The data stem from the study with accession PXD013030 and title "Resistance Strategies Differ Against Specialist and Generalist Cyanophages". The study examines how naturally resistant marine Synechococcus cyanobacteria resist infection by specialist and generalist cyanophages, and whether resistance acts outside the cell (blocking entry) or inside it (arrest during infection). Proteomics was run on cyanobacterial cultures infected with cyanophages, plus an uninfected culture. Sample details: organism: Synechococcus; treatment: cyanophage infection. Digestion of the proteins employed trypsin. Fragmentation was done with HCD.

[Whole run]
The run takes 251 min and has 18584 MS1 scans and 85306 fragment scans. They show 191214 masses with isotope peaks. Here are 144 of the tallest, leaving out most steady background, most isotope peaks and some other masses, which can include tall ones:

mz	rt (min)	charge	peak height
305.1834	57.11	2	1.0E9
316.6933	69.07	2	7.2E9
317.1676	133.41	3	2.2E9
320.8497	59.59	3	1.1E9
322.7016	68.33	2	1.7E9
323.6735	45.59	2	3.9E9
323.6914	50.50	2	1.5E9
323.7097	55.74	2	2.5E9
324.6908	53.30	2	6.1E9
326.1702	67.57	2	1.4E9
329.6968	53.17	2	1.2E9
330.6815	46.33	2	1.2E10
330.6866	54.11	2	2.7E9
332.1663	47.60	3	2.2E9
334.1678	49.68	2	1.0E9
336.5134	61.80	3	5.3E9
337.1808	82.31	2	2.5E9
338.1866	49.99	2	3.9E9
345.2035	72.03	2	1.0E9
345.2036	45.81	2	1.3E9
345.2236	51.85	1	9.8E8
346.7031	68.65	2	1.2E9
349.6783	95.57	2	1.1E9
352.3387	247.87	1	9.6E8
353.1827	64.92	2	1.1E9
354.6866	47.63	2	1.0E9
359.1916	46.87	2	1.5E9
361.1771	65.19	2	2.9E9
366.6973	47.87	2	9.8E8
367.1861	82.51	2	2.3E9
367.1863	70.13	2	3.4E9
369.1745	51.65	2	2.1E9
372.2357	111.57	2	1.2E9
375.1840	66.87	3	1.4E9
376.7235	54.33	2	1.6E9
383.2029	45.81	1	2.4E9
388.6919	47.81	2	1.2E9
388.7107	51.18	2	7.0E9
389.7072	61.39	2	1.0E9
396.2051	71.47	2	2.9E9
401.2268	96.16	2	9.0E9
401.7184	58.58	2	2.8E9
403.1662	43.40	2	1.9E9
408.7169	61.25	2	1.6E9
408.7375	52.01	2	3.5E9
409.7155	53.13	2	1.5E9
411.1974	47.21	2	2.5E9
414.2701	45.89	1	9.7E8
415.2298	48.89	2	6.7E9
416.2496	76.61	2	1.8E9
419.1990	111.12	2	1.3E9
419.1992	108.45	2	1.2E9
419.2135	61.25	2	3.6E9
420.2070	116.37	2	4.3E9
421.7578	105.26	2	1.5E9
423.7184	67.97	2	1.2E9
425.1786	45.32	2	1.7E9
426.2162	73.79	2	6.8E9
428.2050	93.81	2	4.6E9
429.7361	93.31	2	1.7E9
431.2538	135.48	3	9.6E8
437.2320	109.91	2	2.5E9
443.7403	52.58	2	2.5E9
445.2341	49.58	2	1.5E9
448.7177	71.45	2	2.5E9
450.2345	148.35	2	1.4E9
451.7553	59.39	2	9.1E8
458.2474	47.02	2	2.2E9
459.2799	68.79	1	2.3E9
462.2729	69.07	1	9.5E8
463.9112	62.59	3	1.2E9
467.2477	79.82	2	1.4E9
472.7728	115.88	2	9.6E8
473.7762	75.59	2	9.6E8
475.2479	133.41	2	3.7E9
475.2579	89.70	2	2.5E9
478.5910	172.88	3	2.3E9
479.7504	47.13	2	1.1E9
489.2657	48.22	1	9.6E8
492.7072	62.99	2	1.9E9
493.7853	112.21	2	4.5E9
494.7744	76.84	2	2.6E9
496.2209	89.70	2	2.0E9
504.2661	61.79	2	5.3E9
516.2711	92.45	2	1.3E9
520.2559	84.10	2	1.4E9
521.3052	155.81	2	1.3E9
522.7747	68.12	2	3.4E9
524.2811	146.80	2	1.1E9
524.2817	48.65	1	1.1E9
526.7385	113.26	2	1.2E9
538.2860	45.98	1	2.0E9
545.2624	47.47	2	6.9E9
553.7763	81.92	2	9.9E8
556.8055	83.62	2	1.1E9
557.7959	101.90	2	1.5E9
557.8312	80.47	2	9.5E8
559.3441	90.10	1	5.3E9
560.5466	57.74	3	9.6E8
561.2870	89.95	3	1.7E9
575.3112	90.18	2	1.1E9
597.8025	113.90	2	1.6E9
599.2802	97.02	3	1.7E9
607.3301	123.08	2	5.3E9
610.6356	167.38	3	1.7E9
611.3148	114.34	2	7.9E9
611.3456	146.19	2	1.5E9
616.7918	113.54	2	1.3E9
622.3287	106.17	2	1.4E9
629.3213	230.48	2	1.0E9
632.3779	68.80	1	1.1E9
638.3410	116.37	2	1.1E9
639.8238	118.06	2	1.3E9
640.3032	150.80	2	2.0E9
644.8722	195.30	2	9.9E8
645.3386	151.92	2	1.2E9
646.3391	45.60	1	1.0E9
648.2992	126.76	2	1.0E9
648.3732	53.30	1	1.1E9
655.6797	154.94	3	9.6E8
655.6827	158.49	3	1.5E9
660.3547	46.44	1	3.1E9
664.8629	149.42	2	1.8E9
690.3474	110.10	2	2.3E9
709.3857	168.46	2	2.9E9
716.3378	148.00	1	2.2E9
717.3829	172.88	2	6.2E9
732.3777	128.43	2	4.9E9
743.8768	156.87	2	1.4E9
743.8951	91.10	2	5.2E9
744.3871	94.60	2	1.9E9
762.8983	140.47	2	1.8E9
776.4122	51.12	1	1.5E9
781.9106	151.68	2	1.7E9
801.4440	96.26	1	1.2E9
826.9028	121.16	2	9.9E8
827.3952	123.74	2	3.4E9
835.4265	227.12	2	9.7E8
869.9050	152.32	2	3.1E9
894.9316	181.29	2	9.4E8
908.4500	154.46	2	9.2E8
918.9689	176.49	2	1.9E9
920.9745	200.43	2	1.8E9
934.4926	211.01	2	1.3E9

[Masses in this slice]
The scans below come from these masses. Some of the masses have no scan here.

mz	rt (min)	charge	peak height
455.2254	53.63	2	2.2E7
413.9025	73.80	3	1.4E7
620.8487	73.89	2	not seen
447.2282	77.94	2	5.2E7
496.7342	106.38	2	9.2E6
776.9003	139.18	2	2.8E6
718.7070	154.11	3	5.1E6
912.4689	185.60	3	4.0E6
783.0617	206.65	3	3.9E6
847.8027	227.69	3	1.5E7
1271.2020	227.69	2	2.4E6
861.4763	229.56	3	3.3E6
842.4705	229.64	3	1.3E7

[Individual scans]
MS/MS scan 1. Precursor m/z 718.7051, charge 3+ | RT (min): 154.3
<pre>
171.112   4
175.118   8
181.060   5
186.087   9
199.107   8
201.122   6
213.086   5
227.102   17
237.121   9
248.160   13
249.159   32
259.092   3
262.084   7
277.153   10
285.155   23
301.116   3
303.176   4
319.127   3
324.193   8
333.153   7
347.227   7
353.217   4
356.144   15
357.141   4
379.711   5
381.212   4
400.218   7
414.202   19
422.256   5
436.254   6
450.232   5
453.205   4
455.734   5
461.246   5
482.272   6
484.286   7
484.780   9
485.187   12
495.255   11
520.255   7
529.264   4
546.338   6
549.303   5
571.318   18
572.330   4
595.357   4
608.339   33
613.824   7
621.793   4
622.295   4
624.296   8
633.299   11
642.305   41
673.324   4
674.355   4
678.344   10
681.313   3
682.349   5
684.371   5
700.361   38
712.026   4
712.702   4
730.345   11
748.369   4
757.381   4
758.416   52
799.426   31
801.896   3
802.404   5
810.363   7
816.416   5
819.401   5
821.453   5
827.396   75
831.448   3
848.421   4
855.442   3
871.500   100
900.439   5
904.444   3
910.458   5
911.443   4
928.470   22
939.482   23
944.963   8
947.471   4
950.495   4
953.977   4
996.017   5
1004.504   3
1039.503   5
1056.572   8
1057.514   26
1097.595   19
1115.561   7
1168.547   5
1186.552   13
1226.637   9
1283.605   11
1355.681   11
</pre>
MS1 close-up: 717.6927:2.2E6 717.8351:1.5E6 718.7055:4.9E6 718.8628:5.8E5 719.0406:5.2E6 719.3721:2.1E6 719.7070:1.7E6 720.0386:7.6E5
Labelled peaks: 248.160 y2 +TK; 347.227 y3 +V; 484.286 y4 +H; 571.318 y5 +S; 700.361 y6 +E; 799.426 y7 +V; 400.218 y7^2; 928.470 y8 +E; 1057.514 y9 +E; 529.264 y9^2; 1186.552 y10 +E; 1283.605 y11 +P; 642.305 y11^2; 939.482 y16^2; 996.017 y17^2 +I; 277.153 b2 +YI; 546.338 b4 +LR; 758.416 b6 +PD; 379.711 b6^2; 871.500 b7 +I; 436.254 b7^2; 484.780 b8^2 +P; 1097.595 b9 +E; 549.303 b9^2; 1226.637 b10 +E; 613.824 b10^2; 1355.681 b11 +E; 678.344 b11^2; 904.444 b15^2; 953.977 b16^2 +V; 1004.504 b17^2 +T; 682.349 y6-18; 910.458 y8-18; 911.443 y8-17; 455.734 y8-18^2; 1039.503 y9-18; 520.255 y9-18^2; 1168.547 y10-18; 633.299 y11-18^2; 827.396 b14-17^2; 249.159 a2; 712.702 prec-18^3; 199.107 internal PE-28; 201.122 internal VT; 213.086 internal PD; 227.102 internal PE; 259.092 internal EE; 356.144 internal PEE; 453.205 internal VESH; 482.272 internal LRPD; 485.187 internal PEEE
Leading candidate: YILRPDIPEEEVESHVTK
ID confidence: secure

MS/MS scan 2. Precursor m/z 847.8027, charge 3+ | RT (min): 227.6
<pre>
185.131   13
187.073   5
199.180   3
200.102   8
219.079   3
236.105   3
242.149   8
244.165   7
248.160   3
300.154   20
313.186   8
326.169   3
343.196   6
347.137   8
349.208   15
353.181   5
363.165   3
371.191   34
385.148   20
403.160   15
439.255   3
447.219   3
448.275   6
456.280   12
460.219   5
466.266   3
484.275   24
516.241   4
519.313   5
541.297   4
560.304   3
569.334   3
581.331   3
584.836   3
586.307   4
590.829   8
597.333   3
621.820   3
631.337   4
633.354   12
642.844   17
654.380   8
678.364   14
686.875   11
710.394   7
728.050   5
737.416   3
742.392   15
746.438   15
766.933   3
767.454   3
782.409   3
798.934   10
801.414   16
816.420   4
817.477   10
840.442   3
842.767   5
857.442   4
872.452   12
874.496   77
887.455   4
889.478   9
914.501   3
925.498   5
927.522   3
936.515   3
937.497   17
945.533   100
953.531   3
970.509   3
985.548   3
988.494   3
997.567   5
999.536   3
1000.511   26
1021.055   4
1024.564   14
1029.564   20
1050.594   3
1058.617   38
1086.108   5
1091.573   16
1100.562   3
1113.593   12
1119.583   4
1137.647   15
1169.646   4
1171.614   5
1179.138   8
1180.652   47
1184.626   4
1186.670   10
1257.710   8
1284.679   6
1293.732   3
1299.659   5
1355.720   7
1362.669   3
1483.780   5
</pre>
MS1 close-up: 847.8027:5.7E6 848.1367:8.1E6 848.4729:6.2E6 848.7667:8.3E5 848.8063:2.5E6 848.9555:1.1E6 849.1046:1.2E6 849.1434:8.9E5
Labelled peaks: 248.160 y2 +TK; 349.208 y3 +T; 448.275 y4 +V; 519.313 y5 +A; 633.354 y6 +N; 746.438 y7 +I; 817.477 y8 +A; 874.496 y9 +G; 945.533 y10 +A; 1058.617 y11 +I; 1186.670 y12 +Q; 1257.710 y13 +A; 1029.564 y20^2; 1086.108 y21^2 +L; 1179.138 y23^2 +GE; 185.131 b2 +AI; 242.149 b3 +G; 371.191 b4 +E; 484.275 b5 +L; 581.331 b6 +P; 925.498 b9 +SKE; 1024.564 b10 +V; 1137.647 b11 +L; 1284.679 b12 +M[Oxidation]; 642.844 b12^2; 1355.720 b13 +A; 678.364 b13^2; 1483.780 b14 +Q; 742.392 b14^2; 798.934 b15^2 +I; 927.522 y10-18; 1169.646 y12-17; 584.836 y12-18^2; 997.567 y20-64^2; 1021.055 y20-17^2; 353.181 b4-18; 466.266 b5-18; 889.478 b18-18^2; 343.196 a4; 456.280 a5; 200.102 internal AQ; 219.079 internal M[Oxidation]A; 300.154 internal IGE; 313.186 internal PSK; 347.137 internal M[Oxidation]AQ; 460.219 internal LM[Oxidation]AQ; 541.297 internal PSKEV; 654.380 internal PSKEVL
Leading candidate: AIGELPSKEVLM[Oxidation]AQIAGAINAVTTK
ID confidence: secure

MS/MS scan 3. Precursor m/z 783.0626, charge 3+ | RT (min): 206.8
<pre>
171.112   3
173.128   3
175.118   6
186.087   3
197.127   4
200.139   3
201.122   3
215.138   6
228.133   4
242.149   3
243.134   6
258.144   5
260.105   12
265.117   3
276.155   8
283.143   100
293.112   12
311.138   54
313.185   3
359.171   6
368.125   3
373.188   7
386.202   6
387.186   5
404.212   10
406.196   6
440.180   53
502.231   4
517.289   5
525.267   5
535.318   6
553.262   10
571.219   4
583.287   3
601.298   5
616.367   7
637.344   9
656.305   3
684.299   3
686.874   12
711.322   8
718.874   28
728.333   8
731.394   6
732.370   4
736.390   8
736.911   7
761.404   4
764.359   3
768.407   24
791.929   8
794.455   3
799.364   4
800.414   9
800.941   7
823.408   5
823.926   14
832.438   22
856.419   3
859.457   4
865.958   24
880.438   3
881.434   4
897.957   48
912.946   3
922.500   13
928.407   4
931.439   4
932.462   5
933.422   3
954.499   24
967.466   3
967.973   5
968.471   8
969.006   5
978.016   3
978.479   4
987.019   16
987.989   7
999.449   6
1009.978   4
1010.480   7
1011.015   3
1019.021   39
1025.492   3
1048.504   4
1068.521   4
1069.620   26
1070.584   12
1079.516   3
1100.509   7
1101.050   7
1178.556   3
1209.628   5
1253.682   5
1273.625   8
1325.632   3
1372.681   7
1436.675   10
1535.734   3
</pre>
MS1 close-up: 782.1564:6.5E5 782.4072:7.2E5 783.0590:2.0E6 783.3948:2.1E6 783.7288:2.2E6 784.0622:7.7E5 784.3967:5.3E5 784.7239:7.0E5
Labelled peaks: 276.155 y2 +EK; 404.212 y3 +Q; 616.367 y5 +VI; 731.394 y6 +D; 1069.620 y9 +PLK; 535.318 y9^2; 637.344 y11^2 +GM[Oxidation]; 718.874 y12^2 +Y; 768.407 y13^2 +V; 832.438 y14^2 +Q; 897.957 y15^2 +M; 954.499 y16^2 +I; 1019.021 y17^2 +E; 311.138 b2 +FY; 440.180 b3 +E; 553.262 b4 +I; 684.299 b5 +M; 258.144 y2-18; 386.202 y3-18; 387.186 y3-17; 686.874 y12-64^2; 823.926 y14-17^2; 865.958 y15-64^2; 922.500 y16-64^2; 987.019 y17-64^2; 283.143 a2; 525.267 a4; 656.305 a5; 200.139 internal QV-28; 215.138 internal EI-28; 228.133 internal QV; 242.149 internal IQ; 243.134 internal EI; 260.105 internal MQ; 265.117 internal YE-28; 293.112 internal YE; 359.171 internal MQV; 368.125 internal YGM[Oxidation]; 373.188 internal IMQ; 406.196 internal YEI; 502.231 internal EIMQ
Leading candidate: FYEIMQVYGM[Oxidation]PLKDVIQEK
ID confidence: secure

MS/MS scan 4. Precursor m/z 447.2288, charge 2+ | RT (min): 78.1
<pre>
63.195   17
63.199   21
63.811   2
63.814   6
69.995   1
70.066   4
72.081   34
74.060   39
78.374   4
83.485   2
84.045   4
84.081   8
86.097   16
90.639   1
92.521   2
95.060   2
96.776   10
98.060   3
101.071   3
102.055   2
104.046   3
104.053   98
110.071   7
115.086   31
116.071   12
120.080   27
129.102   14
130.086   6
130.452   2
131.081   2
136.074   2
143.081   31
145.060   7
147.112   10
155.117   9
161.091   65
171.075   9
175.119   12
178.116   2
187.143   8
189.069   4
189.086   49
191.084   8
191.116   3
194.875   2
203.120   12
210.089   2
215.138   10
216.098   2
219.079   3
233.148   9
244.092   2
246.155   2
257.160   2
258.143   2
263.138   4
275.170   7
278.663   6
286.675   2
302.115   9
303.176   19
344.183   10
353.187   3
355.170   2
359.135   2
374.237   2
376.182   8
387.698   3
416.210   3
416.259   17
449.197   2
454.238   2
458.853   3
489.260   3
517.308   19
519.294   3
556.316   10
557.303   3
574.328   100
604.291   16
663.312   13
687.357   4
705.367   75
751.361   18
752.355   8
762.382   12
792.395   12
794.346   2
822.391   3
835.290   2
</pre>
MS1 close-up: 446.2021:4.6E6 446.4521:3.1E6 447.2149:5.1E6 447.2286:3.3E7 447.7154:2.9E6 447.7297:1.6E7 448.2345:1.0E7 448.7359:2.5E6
Labelled peaks: 175.119 y1 +R; 246.155 y2 +A; 303.176 y3 +G; 416.259 y4 +L; 517.308 y5 +T; 574.328 y6 +G; 705.367 y7 +M; 353.187 y7^2; 792.395 y8 +S; 189.086 b2 +TS; 556.316 y6-18; 557.303 y6-17; 278.663 y6-18^2; 687.357 y7-18; 344.183 y7-18^2; 387.698 y8-18^2; 171.075 b2-18; 302.115 b3-18; 359.135 b4-18; 74.060 a1; 161.091 a2; 187.143 internal TL-28; 189.069 internal MG; 191.084 internal SM-28; 215.138 internal TL; 219.079 internal SM; 86.097 imm. L/I; 104.053 imm. M
Leading candidate: TSMGTLGAR
ID confidence: secure

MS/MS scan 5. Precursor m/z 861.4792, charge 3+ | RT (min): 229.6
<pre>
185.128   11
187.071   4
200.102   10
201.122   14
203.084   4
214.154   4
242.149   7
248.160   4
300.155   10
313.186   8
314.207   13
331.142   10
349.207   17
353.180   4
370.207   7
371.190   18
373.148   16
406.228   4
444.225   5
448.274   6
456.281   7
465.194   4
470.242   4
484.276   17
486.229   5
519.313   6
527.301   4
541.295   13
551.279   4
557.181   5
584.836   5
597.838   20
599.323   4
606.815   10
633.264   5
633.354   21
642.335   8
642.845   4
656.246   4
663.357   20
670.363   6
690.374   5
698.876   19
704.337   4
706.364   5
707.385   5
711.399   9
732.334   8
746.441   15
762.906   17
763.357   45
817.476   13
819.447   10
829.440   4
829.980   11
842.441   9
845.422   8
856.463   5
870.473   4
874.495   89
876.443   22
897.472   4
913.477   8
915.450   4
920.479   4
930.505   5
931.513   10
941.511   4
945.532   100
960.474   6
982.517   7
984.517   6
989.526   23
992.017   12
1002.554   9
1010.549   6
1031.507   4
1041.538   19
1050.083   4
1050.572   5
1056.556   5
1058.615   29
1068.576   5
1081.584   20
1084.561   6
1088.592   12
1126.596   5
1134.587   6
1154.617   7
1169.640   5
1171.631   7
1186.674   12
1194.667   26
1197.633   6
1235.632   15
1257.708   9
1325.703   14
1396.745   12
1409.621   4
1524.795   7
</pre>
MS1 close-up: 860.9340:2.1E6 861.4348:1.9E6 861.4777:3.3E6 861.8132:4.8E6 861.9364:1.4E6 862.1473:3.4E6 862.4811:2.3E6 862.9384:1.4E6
Compared with scan 2, this peptide measures about 41.03 Da heavier. The peaks in common include that scan's y6, y7, y8, y9, y10, y11, y12 and y13. Moved by the same mass, divided by the ion's charge: scan 2's b12 to 1325.703, b12^2 to 663.357, b13 to 1396.745, b13^2 to 698.876, b14 to 1524.795.
Labelled peaks: 248.160 y2 +TK; 349.207 y3 +T; 448.274 y4 +V; 519.313 y5 +A; 633.354 y6 +N; 746.441 y7 +I; 817.476 y8 +A; 874.495 y9 +G; 945.532 y10 +A; 1058.615 y11 +I; 1186.674 y12 +Q; 1257.708 y13 +A; 1050.083 y20^2; 185.128 b2 +AI; 242.149 b3 +G; 371.190 b4 +E; 484.276 b5 +L; 982.517 b9; 1081.584 b10 +V; 541.295 b10^2; 1194.667 b11 +L; 597.838 b11^2; 1325.703 b12 +M; 663.357 b12^2; 1396.745 b13 +A; 698.876 b13^2; 1524.795 b14 +Q; 762.906 b14^2; 819.447 b15^2 +I; 1169.640 y12-17; 584.836 y12-18^2; 856.463 y17-18^2; 353.180 b4-18; 214.154 a3; 456.281 a5; 187.071 internal GE; 200.102 internal AQ; 201.122 internal VT; 203.084 internal MA; 300.155 internal IGE; 313.186 internal AQI; 331.142 internal MAQ; 370.207 internal PSK[Carbamidomethyl]; 444.225 internal LMAQ; 711.399 internal PSK[Carbamidomethyl]EVL
Leading candidate: AIGELPSK[Carbamidomethyl]EVLMAQIAGAINAVTTK
ID confidence: uncertain
Runners-up: AIGELPSKE[Carbamidomethyl]VLMAQIAGAINAVTTK (outside chance)

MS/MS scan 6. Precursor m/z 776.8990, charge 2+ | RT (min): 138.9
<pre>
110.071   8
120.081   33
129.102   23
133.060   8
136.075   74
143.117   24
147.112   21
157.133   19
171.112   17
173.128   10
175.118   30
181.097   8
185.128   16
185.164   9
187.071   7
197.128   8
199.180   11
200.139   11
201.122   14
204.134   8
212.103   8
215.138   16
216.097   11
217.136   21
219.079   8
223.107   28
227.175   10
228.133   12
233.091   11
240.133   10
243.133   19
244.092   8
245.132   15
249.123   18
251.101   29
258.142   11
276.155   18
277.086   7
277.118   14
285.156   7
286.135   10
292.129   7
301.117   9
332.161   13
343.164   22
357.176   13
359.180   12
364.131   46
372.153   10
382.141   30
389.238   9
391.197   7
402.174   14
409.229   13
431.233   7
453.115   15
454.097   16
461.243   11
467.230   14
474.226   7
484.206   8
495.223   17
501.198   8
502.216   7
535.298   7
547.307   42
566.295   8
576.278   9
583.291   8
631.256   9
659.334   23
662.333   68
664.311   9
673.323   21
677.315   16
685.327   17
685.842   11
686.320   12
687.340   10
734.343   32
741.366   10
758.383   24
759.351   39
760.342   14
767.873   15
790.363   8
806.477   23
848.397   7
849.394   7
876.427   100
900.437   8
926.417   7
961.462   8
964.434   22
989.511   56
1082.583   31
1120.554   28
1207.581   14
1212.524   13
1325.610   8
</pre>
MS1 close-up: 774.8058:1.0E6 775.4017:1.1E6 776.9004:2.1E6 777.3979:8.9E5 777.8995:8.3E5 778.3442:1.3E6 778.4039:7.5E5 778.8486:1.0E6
Labelled peaks: nothing assigned
Leading candidate: no confident match

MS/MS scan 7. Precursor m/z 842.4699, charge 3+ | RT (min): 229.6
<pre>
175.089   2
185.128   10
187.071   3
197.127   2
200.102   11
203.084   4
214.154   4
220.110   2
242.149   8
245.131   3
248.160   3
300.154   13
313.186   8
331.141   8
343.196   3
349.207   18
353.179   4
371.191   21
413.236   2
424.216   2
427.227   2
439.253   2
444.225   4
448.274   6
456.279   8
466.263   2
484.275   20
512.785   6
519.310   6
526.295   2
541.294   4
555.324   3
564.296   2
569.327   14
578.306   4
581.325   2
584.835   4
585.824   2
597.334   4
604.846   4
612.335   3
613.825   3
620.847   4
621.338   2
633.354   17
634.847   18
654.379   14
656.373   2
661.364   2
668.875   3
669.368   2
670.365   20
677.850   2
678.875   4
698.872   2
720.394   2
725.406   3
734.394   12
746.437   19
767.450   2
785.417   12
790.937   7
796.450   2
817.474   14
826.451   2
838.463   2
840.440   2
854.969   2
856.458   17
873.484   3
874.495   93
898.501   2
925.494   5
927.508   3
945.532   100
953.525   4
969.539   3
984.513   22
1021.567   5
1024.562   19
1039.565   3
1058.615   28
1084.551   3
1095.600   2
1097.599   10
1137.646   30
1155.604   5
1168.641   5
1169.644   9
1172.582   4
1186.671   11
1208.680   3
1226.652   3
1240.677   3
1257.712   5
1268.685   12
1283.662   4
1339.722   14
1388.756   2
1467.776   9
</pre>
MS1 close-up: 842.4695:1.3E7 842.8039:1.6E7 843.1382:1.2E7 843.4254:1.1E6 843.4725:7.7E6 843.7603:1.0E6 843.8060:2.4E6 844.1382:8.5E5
Relative to scan 2, the neutral mass is about 16.00 Da lighter. The peaks in common include scan 2's y6, y7, y8, y9, y10, y11, y12 and y13. Moved by the same mass, divided by the ion's charge: scan 2's b12 to 1268.685, b12^2 to 634.847, b13 to 1339.722, b13^2 to 670.365, b14 to 1467.776.
Labelled peaks: 248.160 y2 +TK; 349.207 y3 +T; 448.274 y4 +V; 519.310 y5 +A; 633.354 y6 +N; 746.437 y7 +I; 817.474 y8 +A; 874.495 y9 +G; 945.532 y10 +A; 1058.615 y11 +I; 1186.671 y12 +Q; 1257.712 y13 +A; 1388.756 y14 +M; 1021.567 y20^2; 185.128 b2 +AI; 242.149 b3 +G; 371.191 b4 +E; 484.275 b5 +L; 581.325 b6 +P; 796.450 b8 +SK; 925.494 b9 +E; 1024.562 b10 +V; 512.785 b10^2; 1137.646 b11 +L; 569.327 b11^2; 1268.685 b12 +M; 634.847 b12^2; 1339.722 b13 +A; 670.365 b13^2; 1467.776 b14 +Q; 734.394 b14^2; 790.937 b15^2 +I; 826.451 b16^2 +A; 854.969 b17^2 +G; 1039.565 b21^2; 1169.644 y12-17; 584.835 y12-18^2; 1240.677 y13-17; 620.847 y13-17^2; 353.179 b4-18; 466.263 b5-18; 661.364 b13-18^2; 214.154 a3; 343.196 a4; 456.279 a5; 175.089 internal MA-28; 187.071 internal GE; 200.102 internal AQ; 203.084 internal MA; 245.131 internal LM; 300.154 internal IGE; 313.186 internal PSK; 331.141 internal MAQ; 413.236 internal IGEL; 444.225 internal LMAQ; 541.294 internal PSKEV; 654.379 internal PSKEVL
Leading candidate: AIGELPSKEVLMAQIAGAINAVTTK
ID confidence: secure

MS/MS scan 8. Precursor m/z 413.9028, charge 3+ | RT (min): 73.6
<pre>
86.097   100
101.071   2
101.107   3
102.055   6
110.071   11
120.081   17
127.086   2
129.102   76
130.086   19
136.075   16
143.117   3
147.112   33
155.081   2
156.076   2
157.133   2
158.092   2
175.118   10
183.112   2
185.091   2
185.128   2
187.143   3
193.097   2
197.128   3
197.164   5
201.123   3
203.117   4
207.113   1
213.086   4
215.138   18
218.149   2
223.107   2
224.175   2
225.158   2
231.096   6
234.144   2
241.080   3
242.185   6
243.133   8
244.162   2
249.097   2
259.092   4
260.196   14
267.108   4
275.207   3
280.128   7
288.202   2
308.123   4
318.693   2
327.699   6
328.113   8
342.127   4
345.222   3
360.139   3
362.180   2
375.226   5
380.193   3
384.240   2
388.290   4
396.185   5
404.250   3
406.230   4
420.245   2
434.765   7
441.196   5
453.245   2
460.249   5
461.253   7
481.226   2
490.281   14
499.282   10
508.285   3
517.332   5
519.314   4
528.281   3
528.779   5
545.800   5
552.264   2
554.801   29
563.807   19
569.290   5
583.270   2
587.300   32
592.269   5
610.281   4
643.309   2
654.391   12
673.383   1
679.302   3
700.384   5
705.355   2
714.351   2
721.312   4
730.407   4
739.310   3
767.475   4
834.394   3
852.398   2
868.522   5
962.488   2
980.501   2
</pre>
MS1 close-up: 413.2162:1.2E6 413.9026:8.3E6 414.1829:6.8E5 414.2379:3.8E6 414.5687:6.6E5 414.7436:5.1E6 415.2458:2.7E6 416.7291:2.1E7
Labelled peaks: 147.112 y1 +K; 275.207 y2 +K; 388.290 y3 +L; 517.332 y4 +E; 654.391 y5 +H; 327.699 y5^2; 767.475 y6 +I; 384.240 y6^2; 868.522 y7 +T; 434.765 y7^2; 499.282 y8^2 +E; 563.807 y9^2 +E; 243.133 b2 +IE; 129.102 y1-18; 130.086 y1-17; 318.693 y5-18^2; 490.281 y8-18^2; 554.801 y9-18^2; 705.355 b6-18; 834.394 b7-18; 215.138 a2; 213.086 internal ET-18; 231.096 internal ET; 241.080 internal EE-18; 242.185 internal LK; 249.097 internal HE-18; 259.092 internal EE; 267.108 internal HE; 342.127 internal EET-18; 360.139 internal EET; 362.180 internal IHE-18; 380.193 internal IHE; 508.285 internal HELK; 86.097 imm. L/I; 101.107 imm. K; 102.055 imm. E; 110.071 imm. H
Leading candidate: IEETIHELKK
ID confidence: secure

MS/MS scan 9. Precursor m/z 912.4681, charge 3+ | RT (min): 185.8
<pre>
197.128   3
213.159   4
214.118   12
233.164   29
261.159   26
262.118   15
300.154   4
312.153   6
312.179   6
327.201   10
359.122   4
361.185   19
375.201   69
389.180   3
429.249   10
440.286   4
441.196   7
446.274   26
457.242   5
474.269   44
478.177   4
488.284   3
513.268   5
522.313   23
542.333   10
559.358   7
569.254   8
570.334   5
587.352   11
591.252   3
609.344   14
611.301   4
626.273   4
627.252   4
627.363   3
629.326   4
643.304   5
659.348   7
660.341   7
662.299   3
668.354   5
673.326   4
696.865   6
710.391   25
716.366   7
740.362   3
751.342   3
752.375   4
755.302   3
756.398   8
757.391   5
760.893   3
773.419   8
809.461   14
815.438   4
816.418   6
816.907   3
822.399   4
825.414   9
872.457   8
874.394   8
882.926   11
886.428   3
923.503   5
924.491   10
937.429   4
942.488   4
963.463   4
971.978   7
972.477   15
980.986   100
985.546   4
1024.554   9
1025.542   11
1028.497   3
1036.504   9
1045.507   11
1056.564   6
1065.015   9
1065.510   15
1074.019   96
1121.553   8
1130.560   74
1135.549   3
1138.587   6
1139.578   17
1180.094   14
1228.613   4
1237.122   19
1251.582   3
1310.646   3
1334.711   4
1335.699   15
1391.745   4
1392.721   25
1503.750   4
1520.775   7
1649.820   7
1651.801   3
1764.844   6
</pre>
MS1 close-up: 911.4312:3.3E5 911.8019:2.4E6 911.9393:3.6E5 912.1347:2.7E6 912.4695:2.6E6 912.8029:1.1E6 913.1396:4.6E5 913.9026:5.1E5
Labelled peaks: 312.179 y2 +HR; 522.313 y4 +PI; 924.491 y8; 1025.542 y9 +T; 513.268 y9^2; 1139.578 y10 +N; 1335.699 y12 +PV; 668.354 y12^2; 1392.721 y13 +G; 696.865 y13^2; 1074.019 y20^2; 1130.560 y21^2 +L; 1180.094 y22^2 +V; 1237.122 y23^2 +N; 1310.646 y24^2 +F; 261.159 b2 +IF; 375.201 b3 +N; 474.269 b4 +V; 587.352 b5 +L; 773.419 b7 +GE; 1121.553 y10-18; 659.348 y12-18^2; 816.418 y15-18^2; 816.907 y15-17^2; 972.477 y18-17^2; 1036.504 y19-18^2; 1065.015 y20-18^2; 1065.510 y20-17^2; 1228.613 y23-17^2; 457.242 b4-17; 570.334 b5-17; 756.398 b7-17; 233.164 a2; 446.274 a4; 559.358 a5; 197.128 internal PV; 213.159 internal VL; 214.118 internal NV; 262.118 internal FN; 300.154 internal LGE; 312.153 internal PVD; 327.201 internal NVL; 361.185 internal FNV; 441.196 internal EPVD
Leading candidate: IFNVLGEPVDEKGPVNTSDSLPIHR as its M+2 isotope
ID confidence: probable

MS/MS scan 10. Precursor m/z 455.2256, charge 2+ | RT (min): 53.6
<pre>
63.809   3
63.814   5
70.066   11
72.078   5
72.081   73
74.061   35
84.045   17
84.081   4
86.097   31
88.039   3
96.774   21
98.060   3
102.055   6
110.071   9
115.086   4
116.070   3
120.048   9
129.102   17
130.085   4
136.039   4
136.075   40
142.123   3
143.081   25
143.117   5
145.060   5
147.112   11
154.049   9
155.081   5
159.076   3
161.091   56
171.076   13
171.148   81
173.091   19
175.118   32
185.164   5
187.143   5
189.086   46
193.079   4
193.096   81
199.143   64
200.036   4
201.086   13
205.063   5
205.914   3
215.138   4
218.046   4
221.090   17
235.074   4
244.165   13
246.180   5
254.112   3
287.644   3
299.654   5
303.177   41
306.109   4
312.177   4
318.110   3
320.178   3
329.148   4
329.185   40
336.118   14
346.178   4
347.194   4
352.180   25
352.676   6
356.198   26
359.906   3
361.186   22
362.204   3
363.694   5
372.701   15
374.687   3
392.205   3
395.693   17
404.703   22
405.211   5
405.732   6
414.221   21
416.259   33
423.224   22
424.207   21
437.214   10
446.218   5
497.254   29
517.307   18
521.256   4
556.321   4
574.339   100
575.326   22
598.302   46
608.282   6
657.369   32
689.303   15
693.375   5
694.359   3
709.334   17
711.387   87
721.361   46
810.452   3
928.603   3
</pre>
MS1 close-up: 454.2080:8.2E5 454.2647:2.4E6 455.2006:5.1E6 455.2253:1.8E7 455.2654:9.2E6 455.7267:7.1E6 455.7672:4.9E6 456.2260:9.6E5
Against scan 4, this peptide measures about 15.99 Da heavier. The peaks in common include scan 4's b2, y1, y3, y4 and y5. Moved by the same mass, divided by the ion's charge: that scan's y7 to 721.361, y7^2 to 361.186.
Labelled peaks: 175.118 y1 +R; 303.177 y3 +GA; 416.259 y4 +L; 517.307 y5 +T; 721.361 y7 +M[Oxidation]G; 361.186 y7^2; 404.703 y8^2 +S; 189.086 b2 +TS; 336.118 b3 +M[Oxidation]; 556.321 y6-18; 657.369 y7-64; 329.185 y7-64^2; 352.180 y7-18^2; 352.676 y7-17^2; 372.701 y8-64^2; 395.693 y8-18^2; 171.076 b2-18; 318.110 b3-18; 74.061 a1; 161.091 a2; 423.224 prec-64^2; 446.218 prec-18^2; 306.109 internal M[Oxidation]GT; 86.097 imm. L/I
Leading candidate: TSM[Oxidation]GTLGAR
ID confidence: secure

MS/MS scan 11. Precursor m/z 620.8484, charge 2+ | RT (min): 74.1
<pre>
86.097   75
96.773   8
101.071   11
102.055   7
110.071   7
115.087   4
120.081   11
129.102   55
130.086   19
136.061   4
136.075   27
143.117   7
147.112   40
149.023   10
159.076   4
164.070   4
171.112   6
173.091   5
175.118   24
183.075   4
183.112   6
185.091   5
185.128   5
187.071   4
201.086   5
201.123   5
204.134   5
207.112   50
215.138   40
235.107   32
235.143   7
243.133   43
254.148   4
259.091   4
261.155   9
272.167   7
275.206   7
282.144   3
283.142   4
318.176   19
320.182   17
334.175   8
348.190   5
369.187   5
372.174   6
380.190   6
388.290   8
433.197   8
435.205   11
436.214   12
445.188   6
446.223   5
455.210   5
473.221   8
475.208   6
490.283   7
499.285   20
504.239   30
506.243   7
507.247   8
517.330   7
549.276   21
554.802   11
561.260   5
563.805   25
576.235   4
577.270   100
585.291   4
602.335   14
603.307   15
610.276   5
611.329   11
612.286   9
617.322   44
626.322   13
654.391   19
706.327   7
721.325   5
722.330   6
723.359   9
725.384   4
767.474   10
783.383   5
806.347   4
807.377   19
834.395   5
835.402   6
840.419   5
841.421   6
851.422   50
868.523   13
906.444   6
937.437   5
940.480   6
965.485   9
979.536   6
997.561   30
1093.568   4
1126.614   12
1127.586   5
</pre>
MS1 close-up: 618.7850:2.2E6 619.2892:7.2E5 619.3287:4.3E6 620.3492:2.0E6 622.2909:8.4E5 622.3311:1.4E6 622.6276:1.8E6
Labelled peaks: 147.112 y1 +K; 275.206 y2 +K; 388.290 y3 +L; 517.330 y4 +E; 654.391 y5 +H; 767.474 y6 +I; 868.523 y7 +T; 997.561 y8 +E; 499.285 y8^2; 1126.614 y9 +E; 563.805 y9^2; 243.133 b2 +IE; 372.174 b3 +E; 473.221 b4 +T; 723.359 b6 +IH; 965.485 b8 +EL; 129.102 y1-18; 130.086 y1-17; 490.283 y8-18^2; 554.802 y9-18^2; 455.210 b4-18; 834.395 b7-18; 215.138 a2; 380.190 internal IHE; 86.097 imm. L/I; 102.055 imm. E; 110.071 imm. H; 835.402 b7-18 isotope
Leading candidate: IEETIHELKK as its M+1 isotope
ID confidence: secure

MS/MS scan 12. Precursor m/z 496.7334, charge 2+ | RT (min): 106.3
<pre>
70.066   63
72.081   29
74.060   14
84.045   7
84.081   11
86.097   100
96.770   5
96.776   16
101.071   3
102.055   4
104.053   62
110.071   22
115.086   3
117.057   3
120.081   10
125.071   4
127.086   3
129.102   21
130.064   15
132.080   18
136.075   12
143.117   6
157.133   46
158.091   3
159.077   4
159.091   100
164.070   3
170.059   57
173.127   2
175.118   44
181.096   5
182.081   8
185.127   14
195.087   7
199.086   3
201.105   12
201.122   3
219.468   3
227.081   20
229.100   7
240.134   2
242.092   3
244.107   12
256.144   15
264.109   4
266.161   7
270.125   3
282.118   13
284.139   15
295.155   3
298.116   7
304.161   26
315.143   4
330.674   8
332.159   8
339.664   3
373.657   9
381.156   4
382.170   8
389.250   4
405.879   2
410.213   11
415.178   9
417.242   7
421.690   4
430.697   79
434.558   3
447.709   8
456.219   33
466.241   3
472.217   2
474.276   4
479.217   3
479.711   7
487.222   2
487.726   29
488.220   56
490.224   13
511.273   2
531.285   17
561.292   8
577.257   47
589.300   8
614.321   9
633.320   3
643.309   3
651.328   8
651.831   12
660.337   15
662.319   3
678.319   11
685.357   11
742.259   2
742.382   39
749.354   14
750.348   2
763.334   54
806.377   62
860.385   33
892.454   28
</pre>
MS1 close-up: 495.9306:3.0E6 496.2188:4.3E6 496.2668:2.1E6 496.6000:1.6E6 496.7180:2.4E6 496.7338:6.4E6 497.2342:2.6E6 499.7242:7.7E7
Labelled peaks: 175.118 y1 +R; 304.161 y2 +E; 417.242 y3 +L; 531.285 y4 +N; 678.319 y5 +M[Oxidation]; 339.664 y5^2; 749.354 y6 +A; 806.377 y7 +G; 244.107 b2 +WG; 315.143 b3 +A; 158.091 y1-17; 614.321 y5-64; 685.357 y6-64; 742.382 y7-64; 487.726 prec-18^2; 488.220 prec-17^2; 84.045 imm. E-18; 86.097 imm. L/I; 102.055 imm. E; 104.053 imm. M; 159.091 imm. W
Leading candidate: WGAM[Oxidation]NLER
ID confidence: secure

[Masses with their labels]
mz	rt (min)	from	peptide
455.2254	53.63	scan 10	TSM[Oxidation]GTLGAR
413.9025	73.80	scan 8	IEETIHELKK
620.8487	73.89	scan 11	IEETIHELKK as its M+1 isotope
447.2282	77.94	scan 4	TSMGTLGAR
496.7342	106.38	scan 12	WGAM[Oxidation]NLER
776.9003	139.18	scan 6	unknown
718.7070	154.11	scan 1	YILRPDIPEEEVESHVTK
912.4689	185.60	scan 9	IFNVLGEPVDEKGPVNTSDSLPIHR as its M+2 isotope
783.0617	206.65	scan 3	FYEIMQVYGM[Oxidation]PLKDVIQEK
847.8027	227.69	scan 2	AIGELPSKEVLM[Oxidation]AQIAGAINAVTTK
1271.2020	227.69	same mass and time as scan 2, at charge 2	AIGELPSKEVLM[Oxidation]AQIAGAINAVTTK
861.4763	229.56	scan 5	AIGELPSK[Carbamidomethyl]EVLMAQIAGAINAVTTK (uncertain)
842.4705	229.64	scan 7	AIGELPSKEVLMAQIAGAINAVTTK